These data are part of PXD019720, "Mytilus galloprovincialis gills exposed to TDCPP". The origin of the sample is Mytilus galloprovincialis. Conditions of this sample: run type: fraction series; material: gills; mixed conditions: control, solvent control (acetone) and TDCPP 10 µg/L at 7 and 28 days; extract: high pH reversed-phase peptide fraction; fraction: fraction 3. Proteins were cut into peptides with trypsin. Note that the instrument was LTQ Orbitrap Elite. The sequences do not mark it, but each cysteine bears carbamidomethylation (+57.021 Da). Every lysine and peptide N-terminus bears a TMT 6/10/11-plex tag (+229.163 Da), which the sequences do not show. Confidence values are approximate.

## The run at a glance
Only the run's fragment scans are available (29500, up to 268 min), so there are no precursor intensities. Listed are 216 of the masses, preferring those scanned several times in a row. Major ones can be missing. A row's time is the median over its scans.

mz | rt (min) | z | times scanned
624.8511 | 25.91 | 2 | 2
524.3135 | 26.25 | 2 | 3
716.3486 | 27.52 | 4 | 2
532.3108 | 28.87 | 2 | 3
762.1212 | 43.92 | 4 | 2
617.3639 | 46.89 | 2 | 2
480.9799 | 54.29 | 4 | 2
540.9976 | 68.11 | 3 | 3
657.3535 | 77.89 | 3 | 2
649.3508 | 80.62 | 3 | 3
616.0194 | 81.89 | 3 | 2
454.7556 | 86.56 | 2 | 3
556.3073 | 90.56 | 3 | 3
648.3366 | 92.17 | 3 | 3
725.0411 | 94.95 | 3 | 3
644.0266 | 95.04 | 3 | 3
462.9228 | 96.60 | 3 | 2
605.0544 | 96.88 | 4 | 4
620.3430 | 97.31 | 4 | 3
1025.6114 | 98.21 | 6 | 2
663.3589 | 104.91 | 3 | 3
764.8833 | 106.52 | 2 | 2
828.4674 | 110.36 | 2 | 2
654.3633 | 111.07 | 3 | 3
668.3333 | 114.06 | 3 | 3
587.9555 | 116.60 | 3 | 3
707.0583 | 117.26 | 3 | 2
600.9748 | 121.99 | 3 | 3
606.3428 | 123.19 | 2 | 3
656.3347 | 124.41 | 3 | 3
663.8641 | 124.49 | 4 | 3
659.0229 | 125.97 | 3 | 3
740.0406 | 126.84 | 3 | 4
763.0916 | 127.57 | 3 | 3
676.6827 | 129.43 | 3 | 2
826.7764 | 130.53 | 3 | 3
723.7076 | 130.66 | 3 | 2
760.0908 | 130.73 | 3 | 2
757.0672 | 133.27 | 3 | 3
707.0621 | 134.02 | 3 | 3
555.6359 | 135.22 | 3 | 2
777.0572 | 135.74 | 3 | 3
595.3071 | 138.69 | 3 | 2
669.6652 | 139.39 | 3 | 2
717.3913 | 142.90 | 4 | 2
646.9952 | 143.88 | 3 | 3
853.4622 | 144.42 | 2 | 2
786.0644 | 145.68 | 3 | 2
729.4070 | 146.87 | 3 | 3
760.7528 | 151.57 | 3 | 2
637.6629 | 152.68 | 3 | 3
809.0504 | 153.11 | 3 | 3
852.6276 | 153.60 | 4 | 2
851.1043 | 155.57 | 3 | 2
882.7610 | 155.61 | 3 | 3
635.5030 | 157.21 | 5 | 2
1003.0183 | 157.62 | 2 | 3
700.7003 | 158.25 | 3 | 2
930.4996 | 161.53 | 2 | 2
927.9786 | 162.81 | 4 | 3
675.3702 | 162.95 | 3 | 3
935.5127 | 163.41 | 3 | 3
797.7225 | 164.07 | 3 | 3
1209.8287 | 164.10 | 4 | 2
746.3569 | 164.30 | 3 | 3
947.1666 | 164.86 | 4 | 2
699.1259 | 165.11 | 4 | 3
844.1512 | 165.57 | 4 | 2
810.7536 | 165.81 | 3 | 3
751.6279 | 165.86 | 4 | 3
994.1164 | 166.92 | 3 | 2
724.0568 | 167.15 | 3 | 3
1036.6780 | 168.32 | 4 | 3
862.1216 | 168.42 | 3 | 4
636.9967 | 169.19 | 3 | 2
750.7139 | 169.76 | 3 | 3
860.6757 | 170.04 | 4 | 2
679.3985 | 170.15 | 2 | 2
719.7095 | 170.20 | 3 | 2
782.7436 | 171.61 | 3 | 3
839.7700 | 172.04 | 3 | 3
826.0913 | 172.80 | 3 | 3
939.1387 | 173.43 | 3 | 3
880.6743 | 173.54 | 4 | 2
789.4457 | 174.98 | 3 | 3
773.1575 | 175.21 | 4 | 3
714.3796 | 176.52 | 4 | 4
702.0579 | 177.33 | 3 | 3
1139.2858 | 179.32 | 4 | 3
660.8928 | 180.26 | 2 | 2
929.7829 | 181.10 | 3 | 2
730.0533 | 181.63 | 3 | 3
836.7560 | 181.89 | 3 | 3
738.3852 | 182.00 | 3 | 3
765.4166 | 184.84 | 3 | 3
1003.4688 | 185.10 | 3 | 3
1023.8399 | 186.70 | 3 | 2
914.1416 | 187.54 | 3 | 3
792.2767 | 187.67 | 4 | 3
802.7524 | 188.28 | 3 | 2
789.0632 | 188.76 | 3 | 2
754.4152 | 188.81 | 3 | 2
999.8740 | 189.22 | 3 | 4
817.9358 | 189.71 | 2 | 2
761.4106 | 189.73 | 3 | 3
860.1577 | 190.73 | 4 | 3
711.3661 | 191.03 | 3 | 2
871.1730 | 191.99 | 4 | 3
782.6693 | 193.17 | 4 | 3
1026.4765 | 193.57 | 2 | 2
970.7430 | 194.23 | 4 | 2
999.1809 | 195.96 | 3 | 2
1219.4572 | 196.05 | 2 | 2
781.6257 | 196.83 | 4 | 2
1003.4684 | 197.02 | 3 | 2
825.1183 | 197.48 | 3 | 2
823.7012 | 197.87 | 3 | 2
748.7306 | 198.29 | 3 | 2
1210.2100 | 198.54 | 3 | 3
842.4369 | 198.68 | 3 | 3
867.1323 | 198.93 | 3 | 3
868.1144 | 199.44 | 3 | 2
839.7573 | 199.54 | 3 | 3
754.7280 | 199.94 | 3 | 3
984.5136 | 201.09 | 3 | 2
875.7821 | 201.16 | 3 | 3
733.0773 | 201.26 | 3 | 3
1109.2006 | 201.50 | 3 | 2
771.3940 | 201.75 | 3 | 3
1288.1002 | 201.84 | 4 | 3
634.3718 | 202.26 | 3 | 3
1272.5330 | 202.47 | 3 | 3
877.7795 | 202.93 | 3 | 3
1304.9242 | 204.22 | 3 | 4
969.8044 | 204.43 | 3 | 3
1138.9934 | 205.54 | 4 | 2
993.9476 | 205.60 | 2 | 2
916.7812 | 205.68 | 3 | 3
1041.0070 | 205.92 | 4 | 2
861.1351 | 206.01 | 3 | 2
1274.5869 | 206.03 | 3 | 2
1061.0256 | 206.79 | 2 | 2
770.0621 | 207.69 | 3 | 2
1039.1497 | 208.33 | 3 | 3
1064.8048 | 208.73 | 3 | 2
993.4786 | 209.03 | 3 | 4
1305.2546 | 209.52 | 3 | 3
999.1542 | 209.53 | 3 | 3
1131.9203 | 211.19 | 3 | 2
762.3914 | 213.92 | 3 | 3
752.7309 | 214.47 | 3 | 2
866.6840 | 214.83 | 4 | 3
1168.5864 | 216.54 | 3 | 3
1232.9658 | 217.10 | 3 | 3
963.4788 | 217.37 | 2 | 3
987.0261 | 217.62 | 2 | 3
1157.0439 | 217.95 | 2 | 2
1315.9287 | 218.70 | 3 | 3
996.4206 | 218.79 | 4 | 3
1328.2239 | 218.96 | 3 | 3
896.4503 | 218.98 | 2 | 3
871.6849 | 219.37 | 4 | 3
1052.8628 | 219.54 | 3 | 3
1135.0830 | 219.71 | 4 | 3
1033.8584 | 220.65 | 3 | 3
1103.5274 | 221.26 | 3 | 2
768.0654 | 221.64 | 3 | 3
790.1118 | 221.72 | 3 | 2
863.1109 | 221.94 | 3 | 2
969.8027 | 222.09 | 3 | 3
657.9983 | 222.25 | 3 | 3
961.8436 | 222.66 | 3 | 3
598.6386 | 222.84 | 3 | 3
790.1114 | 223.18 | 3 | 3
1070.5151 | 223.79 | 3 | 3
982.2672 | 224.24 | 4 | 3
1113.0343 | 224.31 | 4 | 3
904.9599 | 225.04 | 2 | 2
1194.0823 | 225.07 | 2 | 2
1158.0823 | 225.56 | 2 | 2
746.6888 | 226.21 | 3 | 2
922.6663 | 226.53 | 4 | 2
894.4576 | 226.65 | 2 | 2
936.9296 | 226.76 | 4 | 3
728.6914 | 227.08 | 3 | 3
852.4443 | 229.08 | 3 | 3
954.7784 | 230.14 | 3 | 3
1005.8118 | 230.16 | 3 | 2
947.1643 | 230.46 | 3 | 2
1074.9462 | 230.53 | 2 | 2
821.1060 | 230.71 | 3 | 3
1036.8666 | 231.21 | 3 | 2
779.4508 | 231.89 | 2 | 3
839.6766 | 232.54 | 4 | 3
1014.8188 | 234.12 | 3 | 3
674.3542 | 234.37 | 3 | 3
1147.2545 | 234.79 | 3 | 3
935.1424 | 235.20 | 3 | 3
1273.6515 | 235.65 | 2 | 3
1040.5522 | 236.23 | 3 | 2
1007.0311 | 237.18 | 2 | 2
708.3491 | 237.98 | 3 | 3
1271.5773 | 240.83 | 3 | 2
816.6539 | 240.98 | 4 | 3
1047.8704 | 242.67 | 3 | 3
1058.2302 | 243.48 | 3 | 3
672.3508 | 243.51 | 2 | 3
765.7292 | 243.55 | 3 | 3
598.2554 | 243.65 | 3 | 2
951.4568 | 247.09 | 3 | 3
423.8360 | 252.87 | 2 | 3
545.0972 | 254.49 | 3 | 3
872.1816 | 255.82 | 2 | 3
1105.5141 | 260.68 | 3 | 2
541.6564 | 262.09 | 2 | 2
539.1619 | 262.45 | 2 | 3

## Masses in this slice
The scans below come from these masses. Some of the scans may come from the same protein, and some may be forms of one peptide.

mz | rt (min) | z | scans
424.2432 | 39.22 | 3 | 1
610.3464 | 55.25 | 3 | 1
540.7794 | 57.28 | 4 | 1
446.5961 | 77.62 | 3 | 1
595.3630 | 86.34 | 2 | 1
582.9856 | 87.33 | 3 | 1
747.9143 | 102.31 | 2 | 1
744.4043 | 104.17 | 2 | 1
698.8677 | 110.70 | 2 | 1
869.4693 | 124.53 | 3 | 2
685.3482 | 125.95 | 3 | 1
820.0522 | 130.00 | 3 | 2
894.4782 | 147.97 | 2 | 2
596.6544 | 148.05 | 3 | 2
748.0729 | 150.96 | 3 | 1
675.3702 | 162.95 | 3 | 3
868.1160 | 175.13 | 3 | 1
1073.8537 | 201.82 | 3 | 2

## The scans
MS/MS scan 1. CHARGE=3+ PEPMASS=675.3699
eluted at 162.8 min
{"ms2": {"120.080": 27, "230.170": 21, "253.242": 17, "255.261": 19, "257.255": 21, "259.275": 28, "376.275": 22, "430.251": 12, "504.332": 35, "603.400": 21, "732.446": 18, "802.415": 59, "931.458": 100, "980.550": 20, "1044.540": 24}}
Proposed sequence: AEGTVDEIFTEVQK (prob. 99%)
Assigned peaks: F immonium = 120.080, tag ion = 230.170, y1 = 376.275, b2 = 430.251, y2 = 504.332, y3 = 603.400, y4 = 732.446, b6 = 802.415, b7 = 931.458, y6 = 980.550, b8 = 1044.540

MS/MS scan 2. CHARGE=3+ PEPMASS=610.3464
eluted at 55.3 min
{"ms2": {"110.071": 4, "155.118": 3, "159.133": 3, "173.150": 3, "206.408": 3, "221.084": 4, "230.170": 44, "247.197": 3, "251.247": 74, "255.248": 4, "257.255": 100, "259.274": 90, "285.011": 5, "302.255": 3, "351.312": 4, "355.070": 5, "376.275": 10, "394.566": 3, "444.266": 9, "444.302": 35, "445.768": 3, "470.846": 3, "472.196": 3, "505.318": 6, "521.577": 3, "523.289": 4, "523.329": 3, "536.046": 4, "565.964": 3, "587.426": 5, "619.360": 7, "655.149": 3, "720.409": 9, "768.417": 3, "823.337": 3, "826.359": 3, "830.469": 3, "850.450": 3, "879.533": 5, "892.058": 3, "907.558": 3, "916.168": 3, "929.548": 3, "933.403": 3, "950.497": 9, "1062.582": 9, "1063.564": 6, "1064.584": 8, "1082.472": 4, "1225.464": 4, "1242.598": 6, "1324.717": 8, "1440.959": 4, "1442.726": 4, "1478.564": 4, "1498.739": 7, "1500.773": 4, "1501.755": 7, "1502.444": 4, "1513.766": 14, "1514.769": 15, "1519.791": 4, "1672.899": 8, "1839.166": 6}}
Proposed sequence: KYETETNEK (prob. 90%)
Assigned peaks: tag ion = 230.170, y1 = 376.275, y2 = 505.318, b1 = 587.426, y3 = 619.360, y4 = 720.409, b3 = 879.533, y6 = 950.497, y8 = 1242.598, b7 = 1324.717

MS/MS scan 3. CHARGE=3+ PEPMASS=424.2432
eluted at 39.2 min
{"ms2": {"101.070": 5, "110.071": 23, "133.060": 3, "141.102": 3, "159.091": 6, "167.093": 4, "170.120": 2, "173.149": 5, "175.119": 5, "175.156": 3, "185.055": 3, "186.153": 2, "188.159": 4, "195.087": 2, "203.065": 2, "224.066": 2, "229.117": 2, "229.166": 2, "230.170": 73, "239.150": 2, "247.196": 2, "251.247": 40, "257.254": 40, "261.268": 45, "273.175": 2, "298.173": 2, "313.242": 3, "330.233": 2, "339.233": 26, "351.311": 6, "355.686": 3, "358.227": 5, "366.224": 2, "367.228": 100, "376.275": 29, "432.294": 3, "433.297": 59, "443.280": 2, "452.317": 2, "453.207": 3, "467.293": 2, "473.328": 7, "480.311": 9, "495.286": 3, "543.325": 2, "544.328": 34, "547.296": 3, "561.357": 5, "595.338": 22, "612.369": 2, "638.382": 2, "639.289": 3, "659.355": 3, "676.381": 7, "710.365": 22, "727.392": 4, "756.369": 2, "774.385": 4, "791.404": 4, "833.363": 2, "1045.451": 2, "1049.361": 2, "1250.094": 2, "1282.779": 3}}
Proposed sequence: HLDDQGK (prob. 99%)
Assigned peaks: Q immonium = 101.070, H immonium = 110.071, int LD = 229.117, tag ion = 230.170, b3++ = 298.173, a1 = 339.233, b4++ = 355.686, b1 = 367.228, y1 = 376.275, y2 = 433.297, a2 = 452.317, b2 = 480.311, y3-NH3 = 544.328, y3 = 561.357, b3 = 595.338, y4-NH3 = 659.355, y4 = 676.381, b4 = 710.365, y5-NH3 = 774.385, y5 = 791.404

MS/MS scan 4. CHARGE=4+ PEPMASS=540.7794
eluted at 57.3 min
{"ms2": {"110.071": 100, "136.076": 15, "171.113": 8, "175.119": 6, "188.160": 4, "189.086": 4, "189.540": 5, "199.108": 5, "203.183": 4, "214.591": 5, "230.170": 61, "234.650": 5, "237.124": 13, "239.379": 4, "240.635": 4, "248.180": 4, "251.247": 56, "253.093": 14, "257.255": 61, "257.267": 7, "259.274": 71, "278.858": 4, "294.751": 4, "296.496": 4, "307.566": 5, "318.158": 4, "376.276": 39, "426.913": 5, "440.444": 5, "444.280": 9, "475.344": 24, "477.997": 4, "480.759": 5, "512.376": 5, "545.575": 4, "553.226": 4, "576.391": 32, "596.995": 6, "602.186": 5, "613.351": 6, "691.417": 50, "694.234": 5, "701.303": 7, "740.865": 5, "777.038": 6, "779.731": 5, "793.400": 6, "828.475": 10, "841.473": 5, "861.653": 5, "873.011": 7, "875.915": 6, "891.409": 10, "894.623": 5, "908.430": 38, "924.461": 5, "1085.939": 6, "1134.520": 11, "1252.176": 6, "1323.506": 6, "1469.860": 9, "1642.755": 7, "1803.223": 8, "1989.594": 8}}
Proposed sequence: REYDDPEPTHDTVK (prob. 99%)
Assigned peaks: H immonium = 110.071, Y immonium = 136.076, tag ion = 230.170, y1 = 376.276, y2 = 475.344, y3 = 576.391, y4 = 691.417, b4 = 793.400, y5 = 828.475, b5-NH3 = 891.409, b5 = 908.430, b7 = 1134.520

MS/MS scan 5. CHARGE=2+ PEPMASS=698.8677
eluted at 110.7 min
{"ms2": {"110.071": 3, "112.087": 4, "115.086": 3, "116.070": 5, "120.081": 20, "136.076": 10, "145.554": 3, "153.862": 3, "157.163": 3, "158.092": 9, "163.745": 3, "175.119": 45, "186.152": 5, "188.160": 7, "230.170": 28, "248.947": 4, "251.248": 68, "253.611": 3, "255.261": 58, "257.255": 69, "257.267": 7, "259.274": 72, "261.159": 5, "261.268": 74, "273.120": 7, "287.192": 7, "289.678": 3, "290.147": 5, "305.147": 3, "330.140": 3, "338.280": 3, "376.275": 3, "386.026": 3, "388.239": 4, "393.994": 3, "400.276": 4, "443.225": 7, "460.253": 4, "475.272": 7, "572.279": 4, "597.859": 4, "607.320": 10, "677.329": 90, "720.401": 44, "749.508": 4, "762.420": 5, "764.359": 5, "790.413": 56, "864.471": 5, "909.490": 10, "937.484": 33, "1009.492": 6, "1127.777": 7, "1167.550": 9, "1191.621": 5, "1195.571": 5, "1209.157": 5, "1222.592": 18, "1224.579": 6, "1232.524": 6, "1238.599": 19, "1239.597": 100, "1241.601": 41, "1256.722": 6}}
Proposed sequence: GTSSDLFLGDR (prob. 99%)
Assigned peaks: R-NH3 immonium = 112.087, F immonium = 120.081, y1-NH3 = 158.092, y1 = 175.119, tag ion = 230.170, y2-NH3 = 273.120, b1 = 287.192, y2 = 290.147, y3-NH3 = 330.140, b2 = 388.239, y4-NH3 = 443.225, y4 = 460.253, b3 = 475.272, y5 = 607.320, b5 = 677.329, y6 = 720.401, a6 = 762.420, b6 = 790.413, a7 = 909.490, b7 = 937.484, y9 = 1009.492

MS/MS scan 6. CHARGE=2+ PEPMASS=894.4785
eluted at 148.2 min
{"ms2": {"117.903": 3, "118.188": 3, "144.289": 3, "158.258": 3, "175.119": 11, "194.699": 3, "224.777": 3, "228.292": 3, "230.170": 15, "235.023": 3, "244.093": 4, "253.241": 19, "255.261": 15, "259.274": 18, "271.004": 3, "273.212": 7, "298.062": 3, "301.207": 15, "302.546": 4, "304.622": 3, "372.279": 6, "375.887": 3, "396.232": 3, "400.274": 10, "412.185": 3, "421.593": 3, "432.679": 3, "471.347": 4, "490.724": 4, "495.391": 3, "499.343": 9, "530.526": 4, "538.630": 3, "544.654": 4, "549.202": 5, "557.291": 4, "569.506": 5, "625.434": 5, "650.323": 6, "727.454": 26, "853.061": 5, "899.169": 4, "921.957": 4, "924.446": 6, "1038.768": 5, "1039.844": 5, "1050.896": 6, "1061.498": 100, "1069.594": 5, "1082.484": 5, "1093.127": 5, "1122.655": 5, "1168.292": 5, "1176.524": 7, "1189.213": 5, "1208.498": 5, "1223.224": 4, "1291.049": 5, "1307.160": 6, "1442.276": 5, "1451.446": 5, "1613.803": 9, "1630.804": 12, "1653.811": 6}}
Proposed sequence: AVVLDPANEFNVDR (prob. 99%)
Assigned peaks: y1 = 175.119, tag ion = 230.170, int NE = 244.093, a1 = 273.212, b1 = 301.207, a2 = 372.279, b2 = 400.274, int PANE = 412.185, a3 = 471.347, b3 = 499.343, y5 = 650.323, b5 = 727.454, y9 = 1061.498, y10 = 1176.524

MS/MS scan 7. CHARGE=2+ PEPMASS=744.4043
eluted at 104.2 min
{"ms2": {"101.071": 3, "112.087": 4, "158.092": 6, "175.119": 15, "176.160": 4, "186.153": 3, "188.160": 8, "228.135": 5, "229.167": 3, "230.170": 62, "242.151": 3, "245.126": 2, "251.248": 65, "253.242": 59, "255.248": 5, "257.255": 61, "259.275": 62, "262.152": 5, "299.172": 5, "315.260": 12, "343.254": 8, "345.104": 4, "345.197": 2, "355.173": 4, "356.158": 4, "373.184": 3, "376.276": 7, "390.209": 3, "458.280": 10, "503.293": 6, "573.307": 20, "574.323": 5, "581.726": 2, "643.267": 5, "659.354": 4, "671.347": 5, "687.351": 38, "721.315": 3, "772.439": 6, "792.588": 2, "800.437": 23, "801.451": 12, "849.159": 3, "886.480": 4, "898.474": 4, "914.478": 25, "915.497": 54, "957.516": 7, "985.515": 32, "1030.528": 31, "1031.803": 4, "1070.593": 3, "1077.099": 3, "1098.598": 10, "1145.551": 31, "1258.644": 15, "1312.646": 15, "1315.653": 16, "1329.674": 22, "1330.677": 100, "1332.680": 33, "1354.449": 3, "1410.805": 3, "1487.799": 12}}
Proposed sequence: IDDNLNAIQSR (prob. 99%)
Assigned peaks: Q immonium = 101.071, R-NH3 immonium = 112.087, y1-NH3 = 158.092, y1 = 175.119, tag ion = 230.170, y2-NH3 = 245.126, y2 = 262.152, int LNA = 299.172, a1 = 315.260, b1 = 343.254, int DDN = 345.104, y3-NH3 = 373.184, y3 = 390.209, b2 = 458.280, y4 = 503.293, b3 = 573.307, a4 = 659.354, y6-NH3 = 671.347, b4 = 687.351, a5 = 772.439, b5 = 800.437, y7 = 801.451, a6 = 886.480, y8-NH3 = 898.474, b6 = 914.478, y8 = 915.497, a7 = 957.516, b7 = 985.515, y9 = 1030.528, b8 = 1098.598, y10 = 1145.551, parent = 1487.799

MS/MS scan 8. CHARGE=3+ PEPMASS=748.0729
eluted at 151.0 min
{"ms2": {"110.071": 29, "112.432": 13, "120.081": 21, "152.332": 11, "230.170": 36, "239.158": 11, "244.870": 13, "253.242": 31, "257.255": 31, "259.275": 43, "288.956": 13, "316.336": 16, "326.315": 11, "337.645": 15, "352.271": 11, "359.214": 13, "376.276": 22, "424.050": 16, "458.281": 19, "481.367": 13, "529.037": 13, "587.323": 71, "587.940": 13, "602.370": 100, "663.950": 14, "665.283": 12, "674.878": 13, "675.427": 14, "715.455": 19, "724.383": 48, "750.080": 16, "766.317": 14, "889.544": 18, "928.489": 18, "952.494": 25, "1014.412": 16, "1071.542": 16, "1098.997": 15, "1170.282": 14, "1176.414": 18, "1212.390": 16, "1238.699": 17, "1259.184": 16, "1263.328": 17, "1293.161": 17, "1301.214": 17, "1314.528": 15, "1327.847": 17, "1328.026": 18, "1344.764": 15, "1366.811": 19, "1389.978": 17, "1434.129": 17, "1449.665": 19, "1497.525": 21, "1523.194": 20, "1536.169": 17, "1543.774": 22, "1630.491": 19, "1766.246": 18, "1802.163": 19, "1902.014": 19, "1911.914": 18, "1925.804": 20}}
Proposed sequence: EVEHIDIAFEDIPEK (prob. 99%)
Assigned peaks: H immonium = 110.071, F immonium = 120.081, tag ion = 230.170, b1 = 359.214, y1 = 376.276, b2 = 458.281, b3 = 587.323, y3 = 602.370, y4 = 715.455, b4 = 724.383, b6 = 952.494

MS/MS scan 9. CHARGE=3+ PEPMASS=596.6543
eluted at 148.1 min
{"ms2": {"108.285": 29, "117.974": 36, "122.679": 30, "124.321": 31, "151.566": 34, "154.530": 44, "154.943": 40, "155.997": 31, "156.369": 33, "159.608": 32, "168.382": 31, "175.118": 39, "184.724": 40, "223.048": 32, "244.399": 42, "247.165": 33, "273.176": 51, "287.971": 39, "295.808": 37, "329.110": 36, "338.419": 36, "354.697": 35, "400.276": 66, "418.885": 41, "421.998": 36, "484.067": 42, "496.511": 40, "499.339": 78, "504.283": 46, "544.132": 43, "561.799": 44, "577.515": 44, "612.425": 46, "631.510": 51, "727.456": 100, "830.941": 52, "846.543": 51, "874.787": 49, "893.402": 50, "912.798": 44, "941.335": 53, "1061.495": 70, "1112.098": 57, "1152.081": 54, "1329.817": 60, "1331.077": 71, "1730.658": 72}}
Same neutral mass as scan 6, in a different charge state and at about the same time. The peaks in common include scan 6's b2, b3, b5, y1 and y9.
Proposed sequence: AVVLDPANEFNVDR (prob. 90%)
Assigned peaks: y1 = 175.118, b2 = 400.276, b3 = 499.339, b4 = 612.425, b5 = 727.456, y7 = 893.402, y9 = 1061.495

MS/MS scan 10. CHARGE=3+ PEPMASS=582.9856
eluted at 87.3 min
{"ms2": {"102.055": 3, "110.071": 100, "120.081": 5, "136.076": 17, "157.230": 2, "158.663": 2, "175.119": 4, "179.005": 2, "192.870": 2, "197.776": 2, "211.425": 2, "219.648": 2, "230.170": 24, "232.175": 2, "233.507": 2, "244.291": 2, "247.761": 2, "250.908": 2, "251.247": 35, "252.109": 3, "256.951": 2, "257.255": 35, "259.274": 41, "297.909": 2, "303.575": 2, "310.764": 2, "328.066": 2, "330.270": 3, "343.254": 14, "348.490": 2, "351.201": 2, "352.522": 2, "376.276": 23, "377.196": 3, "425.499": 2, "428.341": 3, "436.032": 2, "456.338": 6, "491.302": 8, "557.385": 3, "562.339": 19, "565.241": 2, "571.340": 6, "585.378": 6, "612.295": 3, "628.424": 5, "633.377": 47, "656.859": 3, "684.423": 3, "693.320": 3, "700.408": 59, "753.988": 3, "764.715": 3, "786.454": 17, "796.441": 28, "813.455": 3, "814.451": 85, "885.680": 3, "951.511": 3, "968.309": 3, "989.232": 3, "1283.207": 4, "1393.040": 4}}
Proposed sequence: LIEDNHYAADK (prob. 99%)
Assigned peaks: E immonium = 102.055, H immonium = 110.071, Y immonium = 136.076, tag ion = 230.170, int NH = 252.109, b1 = 343.254, y1 = 376.276, a2 = 428.341, b2 = 456.338, y2 = 491.302, a3 = 557.385, y3 = 562.339, b3 = 585.378, y4 = 633.377, b4 = 700.408, a5 = 786.454, y5 = 796.441, b5 = 814.451, b6 = 951.511

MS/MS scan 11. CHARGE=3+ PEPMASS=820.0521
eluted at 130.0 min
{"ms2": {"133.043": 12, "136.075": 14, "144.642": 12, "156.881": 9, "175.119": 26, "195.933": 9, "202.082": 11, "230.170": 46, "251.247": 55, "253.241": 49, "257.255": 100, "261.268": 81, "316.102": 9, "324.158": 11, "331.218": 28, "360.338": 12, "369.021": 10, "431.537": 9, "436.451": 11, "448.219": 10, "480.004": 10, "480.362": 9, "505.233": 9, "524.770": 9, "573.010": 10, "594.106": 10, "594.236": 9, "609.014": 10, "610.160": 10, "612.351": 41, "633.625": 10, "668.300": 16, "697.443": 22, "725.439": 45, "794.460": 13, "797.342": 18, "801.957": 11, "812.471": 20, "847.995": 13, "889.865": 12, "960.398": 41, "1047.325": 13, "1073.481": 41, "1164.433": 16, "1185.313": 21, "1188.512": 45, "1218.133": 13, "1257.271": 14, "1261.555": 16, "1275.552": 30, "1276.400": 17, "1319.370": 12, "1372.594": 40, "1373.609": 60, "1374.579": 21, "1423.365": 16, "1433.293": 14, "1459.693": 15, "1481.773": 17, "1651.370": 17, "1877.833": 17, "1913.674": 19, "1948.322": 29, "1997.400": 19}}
Proposed sequence: TPPSISNCPSDLYEYSQDR (prob. 99%)
Assigned peaks: C(cam) immonium = 133.043, Y immonium = 136.075, y1 = 175.119, tag ion = 230.170, b1 = 331.218, y4 = 505.233, b4 = 612.351, y5 = 668.300, a5 = 697.443, b5 = 725.439, b6-H2O = 794.460, y6 = 797.342, b6 = 812.471, y7 = 960.398, y8 = 1073.481, y9 = 1188.512, y10 = 1275.552, y11 = 1372.594, y11 13C = 1373.609

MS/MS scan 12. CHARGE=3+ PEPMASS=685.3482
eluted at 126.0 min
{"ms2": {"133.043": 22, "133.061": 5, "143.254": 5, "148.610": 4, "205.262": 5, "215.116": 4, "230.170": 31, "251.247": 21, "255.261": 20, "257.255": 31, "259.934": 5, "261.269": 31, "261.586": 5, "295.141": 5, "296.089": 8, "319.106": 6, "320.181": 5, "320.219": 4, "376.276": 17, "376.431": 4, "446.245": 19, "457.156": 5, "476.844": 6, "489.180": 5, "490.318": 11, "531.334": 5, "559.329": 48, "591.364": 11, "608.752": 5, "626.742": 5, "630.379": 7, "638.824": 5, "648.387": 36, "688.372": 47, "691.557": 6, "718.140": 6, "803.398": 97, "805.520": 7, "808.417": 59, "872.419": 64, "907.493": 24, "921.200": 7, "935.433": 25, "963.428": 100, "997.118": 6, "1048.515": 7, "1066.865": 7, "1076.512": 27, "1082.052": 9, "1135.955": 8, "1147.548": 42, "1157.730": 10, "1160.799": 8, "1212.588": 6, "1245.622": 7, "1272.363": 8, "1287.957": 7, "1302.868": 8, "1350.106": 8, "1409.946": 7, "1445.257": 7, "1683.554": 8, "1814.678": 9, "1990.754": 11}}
Proposed sequence: DTIEDCLAVCGTNK (prob. 99%)
Assigned peaks: C(cam) immonium = 133.043, tag ion = 230.170, int CGT = 319.106, y1 = 376.276, b2 = 446.245, y2 = 490.318, a3 = 531.334, b3 = 559.329, y3 = 591.364, y4-H2O = 630.379, y4 = 648.387, b4 = 688.372, b5 = 803.398, y5 = 808.417, y6 = 907.493, a6 = 935.433, b6 = 963.428, a7 = 1048.515, b7 = 1076.512, b8 = 1147.548

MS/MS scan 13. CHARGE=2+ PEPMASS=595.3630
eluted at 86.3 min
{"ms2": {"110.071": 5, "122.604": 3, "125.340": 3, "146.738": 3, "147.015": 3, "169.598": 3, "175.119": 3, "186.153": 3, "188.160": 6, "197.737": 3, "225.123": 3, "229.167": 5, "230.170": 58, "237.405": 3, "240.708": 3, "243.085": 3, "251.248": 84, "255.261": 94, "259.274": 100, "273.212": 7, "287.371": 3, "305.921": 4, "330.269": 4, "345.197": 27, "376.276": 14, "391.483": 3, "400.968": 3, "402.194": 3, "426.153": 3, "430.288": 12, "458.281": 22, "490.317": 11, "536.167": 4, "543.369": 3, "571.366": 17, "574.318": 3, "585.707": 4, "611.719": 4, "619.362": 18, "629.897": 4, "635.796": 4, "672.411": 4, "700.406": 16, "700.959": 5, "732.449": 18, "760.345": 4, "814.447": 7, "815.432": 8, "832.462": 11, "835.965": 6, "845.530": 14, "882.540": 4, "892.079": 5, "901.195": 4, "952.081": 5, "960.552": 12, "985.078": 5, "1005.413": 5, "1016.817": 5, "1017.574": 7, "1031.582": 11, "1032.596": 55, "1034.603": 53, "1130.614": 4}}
Proposed sequence: DLLEGGK (prob. 95%)
Assigned peaks: tag ion = 230.170, b1 = 345.197, y1 = 376.276, a2 = 430.288, b2 = 458.281, y3 = 490.317, a3 = 543.369, b3 = 571.366, y4 = 619.362, a4 = 672.411, b4 = 700.406, y5 = 732.449, b6 = 814.447, y6 = 845.530

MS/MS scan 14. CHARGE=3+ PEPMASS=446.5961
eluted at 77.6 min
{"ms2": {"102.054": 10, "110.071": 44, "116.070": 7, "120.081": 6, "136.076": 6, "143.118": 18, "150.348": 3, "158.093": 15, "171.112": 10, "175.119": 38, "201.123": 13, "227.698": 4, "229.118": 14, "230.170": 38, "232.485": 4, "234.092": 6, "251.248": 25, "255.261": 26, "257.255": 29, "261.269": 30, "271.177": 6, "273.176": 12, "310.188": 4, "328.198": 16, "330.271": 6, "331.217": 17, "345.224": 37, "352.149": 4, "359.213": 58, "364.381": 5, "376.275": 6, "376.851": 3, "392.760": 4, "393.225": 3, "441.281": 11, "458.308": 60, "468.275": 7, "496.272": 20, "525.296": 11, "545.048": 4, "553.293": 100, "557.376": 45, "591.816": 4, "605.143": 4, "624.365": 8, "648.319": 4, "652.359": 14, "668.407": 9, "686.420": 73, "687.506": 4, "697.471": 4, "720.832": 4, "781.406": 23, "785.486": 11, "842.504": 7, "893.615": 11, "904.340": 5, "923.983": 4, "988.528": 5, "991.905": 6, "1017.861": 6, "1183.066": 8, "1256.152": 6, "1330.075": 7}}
Proposed sequence: EHGVEVIGIR (prob. 99%)
Assigned peaks: E immonium = 102.054, H immonium = 110.071, int IG-CO = 143.118, y1-NH3 = 158.093, int IG = 171.112, y1 = 175.119, int VE-CO = 201.123, int VE = 229.118, tag ion = 230.170, y2-NH3 = 271.177, y3-NH3 = 328.198, a1 = 331.217, y3 = 345.224, b1 = 359.213, y4-NH3 = 441.281, y4 = 458.308, a2 = 468.275, b2 = 496.272, a3 = 525.296, b3 = 553.293, y5 = 557.376, a4 = 624.365, b4 = 652.359, y6-H2O = 668.407, y6 = 686.420, b5 = 781.406, y7 = 785.486, y8 = 842.504

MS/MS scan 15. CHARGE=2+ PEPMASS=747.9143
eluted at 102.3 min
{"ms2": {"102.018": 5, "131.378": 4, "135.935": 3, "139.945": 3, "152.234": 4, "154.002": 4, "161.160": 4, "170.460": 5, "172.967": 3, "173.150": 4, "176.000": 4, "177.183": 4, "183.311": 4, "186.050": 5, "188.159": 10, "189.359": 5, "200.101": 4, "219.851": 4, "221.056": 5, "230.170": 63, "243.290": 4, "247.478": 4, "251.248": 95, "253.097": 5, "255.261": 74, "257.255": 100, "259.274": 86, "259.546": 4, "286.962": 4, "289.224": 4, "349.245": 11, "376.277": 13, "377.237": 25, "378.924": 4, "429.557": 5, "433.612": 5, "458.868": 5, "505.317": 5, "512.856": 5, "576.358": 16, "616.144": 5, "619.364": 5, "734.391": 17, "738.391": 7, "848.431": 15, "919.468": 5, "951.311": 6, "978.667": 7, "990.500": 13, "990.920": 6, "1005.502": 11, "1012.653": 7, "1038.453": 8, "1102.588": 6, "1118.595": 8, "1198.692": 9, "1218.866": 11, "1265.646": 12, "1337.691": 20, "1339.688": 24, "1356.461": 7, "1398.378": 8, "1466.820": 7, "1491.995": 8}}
Proposed sequence: FIEDNAAEK (prob. 99%)
Assigned peaks: tag ion = 230.170, a1 = 349.245, y1 = 376.277, b1 = 377.237, y2 = 505.317, y3 = 576.358, b3 = 619.364, b4 = 734.391, b5 = 848.431, b6 = 919.468, b7 = 990.500, y7 = 1005.502, y8 = 1118.595

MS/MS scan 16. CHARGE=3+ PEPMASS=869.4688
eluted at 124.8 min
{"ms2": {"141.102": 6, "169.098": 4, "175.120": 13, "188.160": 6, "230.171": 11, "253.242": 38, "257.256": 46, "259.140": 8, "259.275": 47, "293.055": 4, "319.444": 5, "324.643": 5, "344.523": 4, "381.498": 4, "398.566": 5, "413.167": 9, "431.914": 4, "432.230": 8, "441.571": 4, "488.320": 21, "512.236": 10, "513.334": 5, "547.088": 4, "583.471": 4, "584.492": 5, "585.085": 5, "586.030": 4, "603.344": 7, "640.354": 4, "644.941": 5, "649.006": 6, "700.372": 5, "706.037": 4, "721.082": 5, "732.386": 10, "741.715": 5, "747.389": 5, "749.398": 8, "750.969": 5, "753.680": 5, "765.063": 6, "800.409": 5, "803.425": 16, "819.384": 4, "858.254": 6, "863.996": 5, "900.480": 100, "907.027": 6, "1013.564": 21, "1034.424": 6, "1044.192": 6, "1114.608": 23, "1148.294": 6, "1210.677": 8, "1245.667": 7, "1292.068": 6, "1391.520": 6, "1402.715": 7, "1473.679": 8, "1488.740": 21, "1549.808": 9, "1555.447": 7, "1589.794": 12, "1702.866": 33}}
Proposed sequence: SDKDLTSGTETLPAEDVITR (prob. 99%)
Assigned peaks: int PA-CO = 141.102, int PA = 169.098, y1 = 175.120, tag ion = 230.171, y2-NH3 = 259.140, int PAED = 413.167, b2 = 432.230, y4 = 488.320, int PAEDV = 512.236, y5 = 603.344, y6 = 732.386, y7 = 803.425, y8 = 900.480, y9 = 1013.564, y10 = 1114.608, b8-NH3 = 1245.667, y14 = 1488.740, y15 = 1589.794, y16 = 1702.866

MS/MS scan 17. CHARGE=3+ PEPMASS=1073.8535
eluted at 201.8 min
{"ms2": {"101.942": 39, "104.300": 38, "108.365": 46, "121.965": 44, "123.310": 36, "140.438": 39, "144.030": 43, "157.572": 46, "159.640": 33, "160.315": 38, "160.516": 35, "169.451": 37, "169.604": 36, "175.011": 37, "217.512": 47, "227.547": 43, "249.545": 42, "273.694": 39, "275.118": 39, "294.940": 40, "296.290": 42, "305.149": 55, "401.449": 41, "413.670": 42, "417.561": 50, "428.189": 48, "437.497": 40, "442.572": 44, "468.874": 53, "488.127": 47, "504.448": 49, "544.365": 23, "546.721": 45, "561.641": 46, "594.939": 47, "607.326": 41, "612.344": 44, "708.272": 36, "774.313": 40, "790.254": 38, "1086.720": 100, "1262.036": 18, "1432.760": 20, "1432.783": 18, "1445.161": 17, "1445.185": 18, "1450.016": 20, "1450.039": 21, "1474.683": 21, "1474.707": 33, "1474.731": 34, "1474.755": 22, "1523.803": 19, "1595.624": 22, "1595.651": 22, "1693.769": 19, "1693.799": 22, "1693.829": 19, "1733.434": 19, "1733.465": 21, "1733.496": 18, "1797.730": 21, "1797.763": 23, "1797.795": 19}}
Proposed sequence: unknown

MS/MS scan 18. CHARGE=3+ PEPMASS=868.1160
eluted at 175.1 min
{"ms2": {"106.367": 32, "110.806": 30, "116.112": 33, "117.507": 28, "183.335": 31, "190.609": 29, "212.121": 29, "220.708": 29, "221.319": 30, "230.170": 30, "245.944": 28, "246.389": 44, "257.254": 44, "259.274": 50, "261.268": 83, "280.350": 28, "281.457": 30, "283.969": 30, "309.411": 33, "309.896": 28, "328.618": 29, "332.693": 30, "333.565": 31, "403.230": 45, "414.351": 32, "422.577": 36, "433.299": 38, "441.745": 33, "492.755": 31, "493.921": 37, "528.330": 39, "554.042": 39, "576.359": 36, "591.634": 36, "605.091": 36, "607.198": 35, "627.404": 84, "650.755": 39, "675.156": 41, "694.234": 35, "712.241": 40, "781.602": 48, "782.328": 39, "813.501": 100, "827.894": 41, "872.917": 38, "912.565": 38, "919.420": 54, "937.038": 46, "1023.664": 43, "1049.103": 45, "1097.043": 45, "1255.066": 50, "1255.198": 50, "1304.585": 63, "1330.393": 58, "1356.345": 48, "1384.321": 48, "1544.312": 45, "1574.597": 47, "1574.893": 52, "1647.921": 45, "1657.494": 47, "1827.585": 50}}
Proposed sequence: VQAVVSVASDLQQETYHDIDR (prob. 90%)
Assigned peaks: tag ion = 230.170, y3 = 403.230, b3 = 528.330, b4 = 627.404, b6 = 813.501, b7 = 912.565, y7 = 919.420, y10 = 1304.585

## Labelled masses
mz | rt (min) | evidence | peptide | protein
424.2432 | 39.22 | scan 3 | HLDDQGK | adenylate kinase (A0A8B6BEU5)
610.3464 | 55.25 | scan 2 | KYETETNEK | Cytoplasmic phosphatidylinositol transfer protein 1 (A0A8B6BHL6)
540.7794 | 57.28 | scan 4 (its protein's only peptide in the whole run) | REYDDPEPTHDTVK | protein-tyrosine-phosphatase (A0A8B6H169) (rests on one peptide)
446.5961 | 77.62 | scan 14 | EHGVEVIGIR | Fibronectin type-III domain-containing protein (A0A8B6G0F8)
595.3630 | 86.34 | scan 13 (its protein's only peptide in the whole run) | DLLEGGK | Cilia- and flagella-associated protein 46 (A0A8B6CHP5) (rests on one peptide)
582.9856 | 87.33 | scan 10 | LIEDNHYAADK | Spectrin beta chain (A0A8B6DD73)
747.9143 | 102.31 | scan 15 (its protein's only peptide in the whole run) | FIEDNAAEK | N-acyl-aliphatic-L-amino acid amidohydrolase (A0A8B6CSM8) (rests on one peptide)
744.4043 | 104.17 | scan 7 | IDDNLNAIQSR | adenylate kinase (A0A8B6BEU5)
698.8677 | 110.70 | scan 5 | GTSSDLFLGDR | Fibronectin type-III domain-containing protein (A0A8B6G0F8)
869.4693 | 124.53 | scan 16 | SDKDLTSGTETLPAEDVITR | Uncharacterized protein (A0A8B6HRU8)
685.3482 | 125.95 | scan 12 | DTIEDCLAVCGTNK | Uncharacterized protein (A0A8B6HRU8)
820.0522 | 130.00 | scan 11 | TPPSISNCPSDLYEYSQDR | Uncharacterized protein (A0A8B6HRU8)
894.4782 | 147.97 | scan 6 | AVVLDPANEFNVDR | Cilia- and flagella-associated protein 206 (A0A8B6GA24)
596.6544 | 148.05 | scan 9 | AVVLDPANEFNVDR | Cilia- and flagella-associated protein 206 (A0A8B6GA24)
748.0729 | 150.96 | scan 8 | EVEHIDIAFEDIPEK | Cytoplasmic phosphatidylinositol transfer protein 1 (A0A8B6BHL6)
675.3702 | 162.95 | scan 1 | AEGTVDEIFTEVQK | adenylate kinase (A0A8B6BEU5)
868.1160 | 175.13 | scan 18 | VQAVVSVASDLQQETYHDIDR | Spectrin beta chain (A0A8B6DD73)
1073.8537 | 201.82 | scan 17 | no label | -

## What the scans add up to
- Scans 1, 3 and 7: 3 peptides of adenylate kinase (MGAL_10B065799, A0A8B6BEU5). These scans cover residues 581-591, 605-611 and 1060-1073 of its 1080 residues.
- Scans 2 and 8: 2 peptides of Cytoplasmic phosphatidylinositol transfer protein 1 (MGAL_10B081384, A0A8B6BHL6). These scans cover residues 135-149 and 237-245 of its 253 residues.
- Scans 5 and 14: 2 peptides of Fibronectin type-III domain-containing protein (MGAL_10B018343, A0A8B6G0F8). These scans cover residues 615-625 and 786-795 of its 2164 residues.
- Scans 10 and 18: 2 peptides of Spectrin beta chain (MGAL_10B079156, A0A8B6DD73). These scans cover residues 473-493 and 1234-1244 of its 2388 residues.
- Scans 11, 12 and 16: 3 peptides of Uncharacterized protein (MGAL_10B087800, A0A8B6HRU8). These scans cover residues 1974-1987, 2674-2692 and 2904-2923 of its 2948 residues.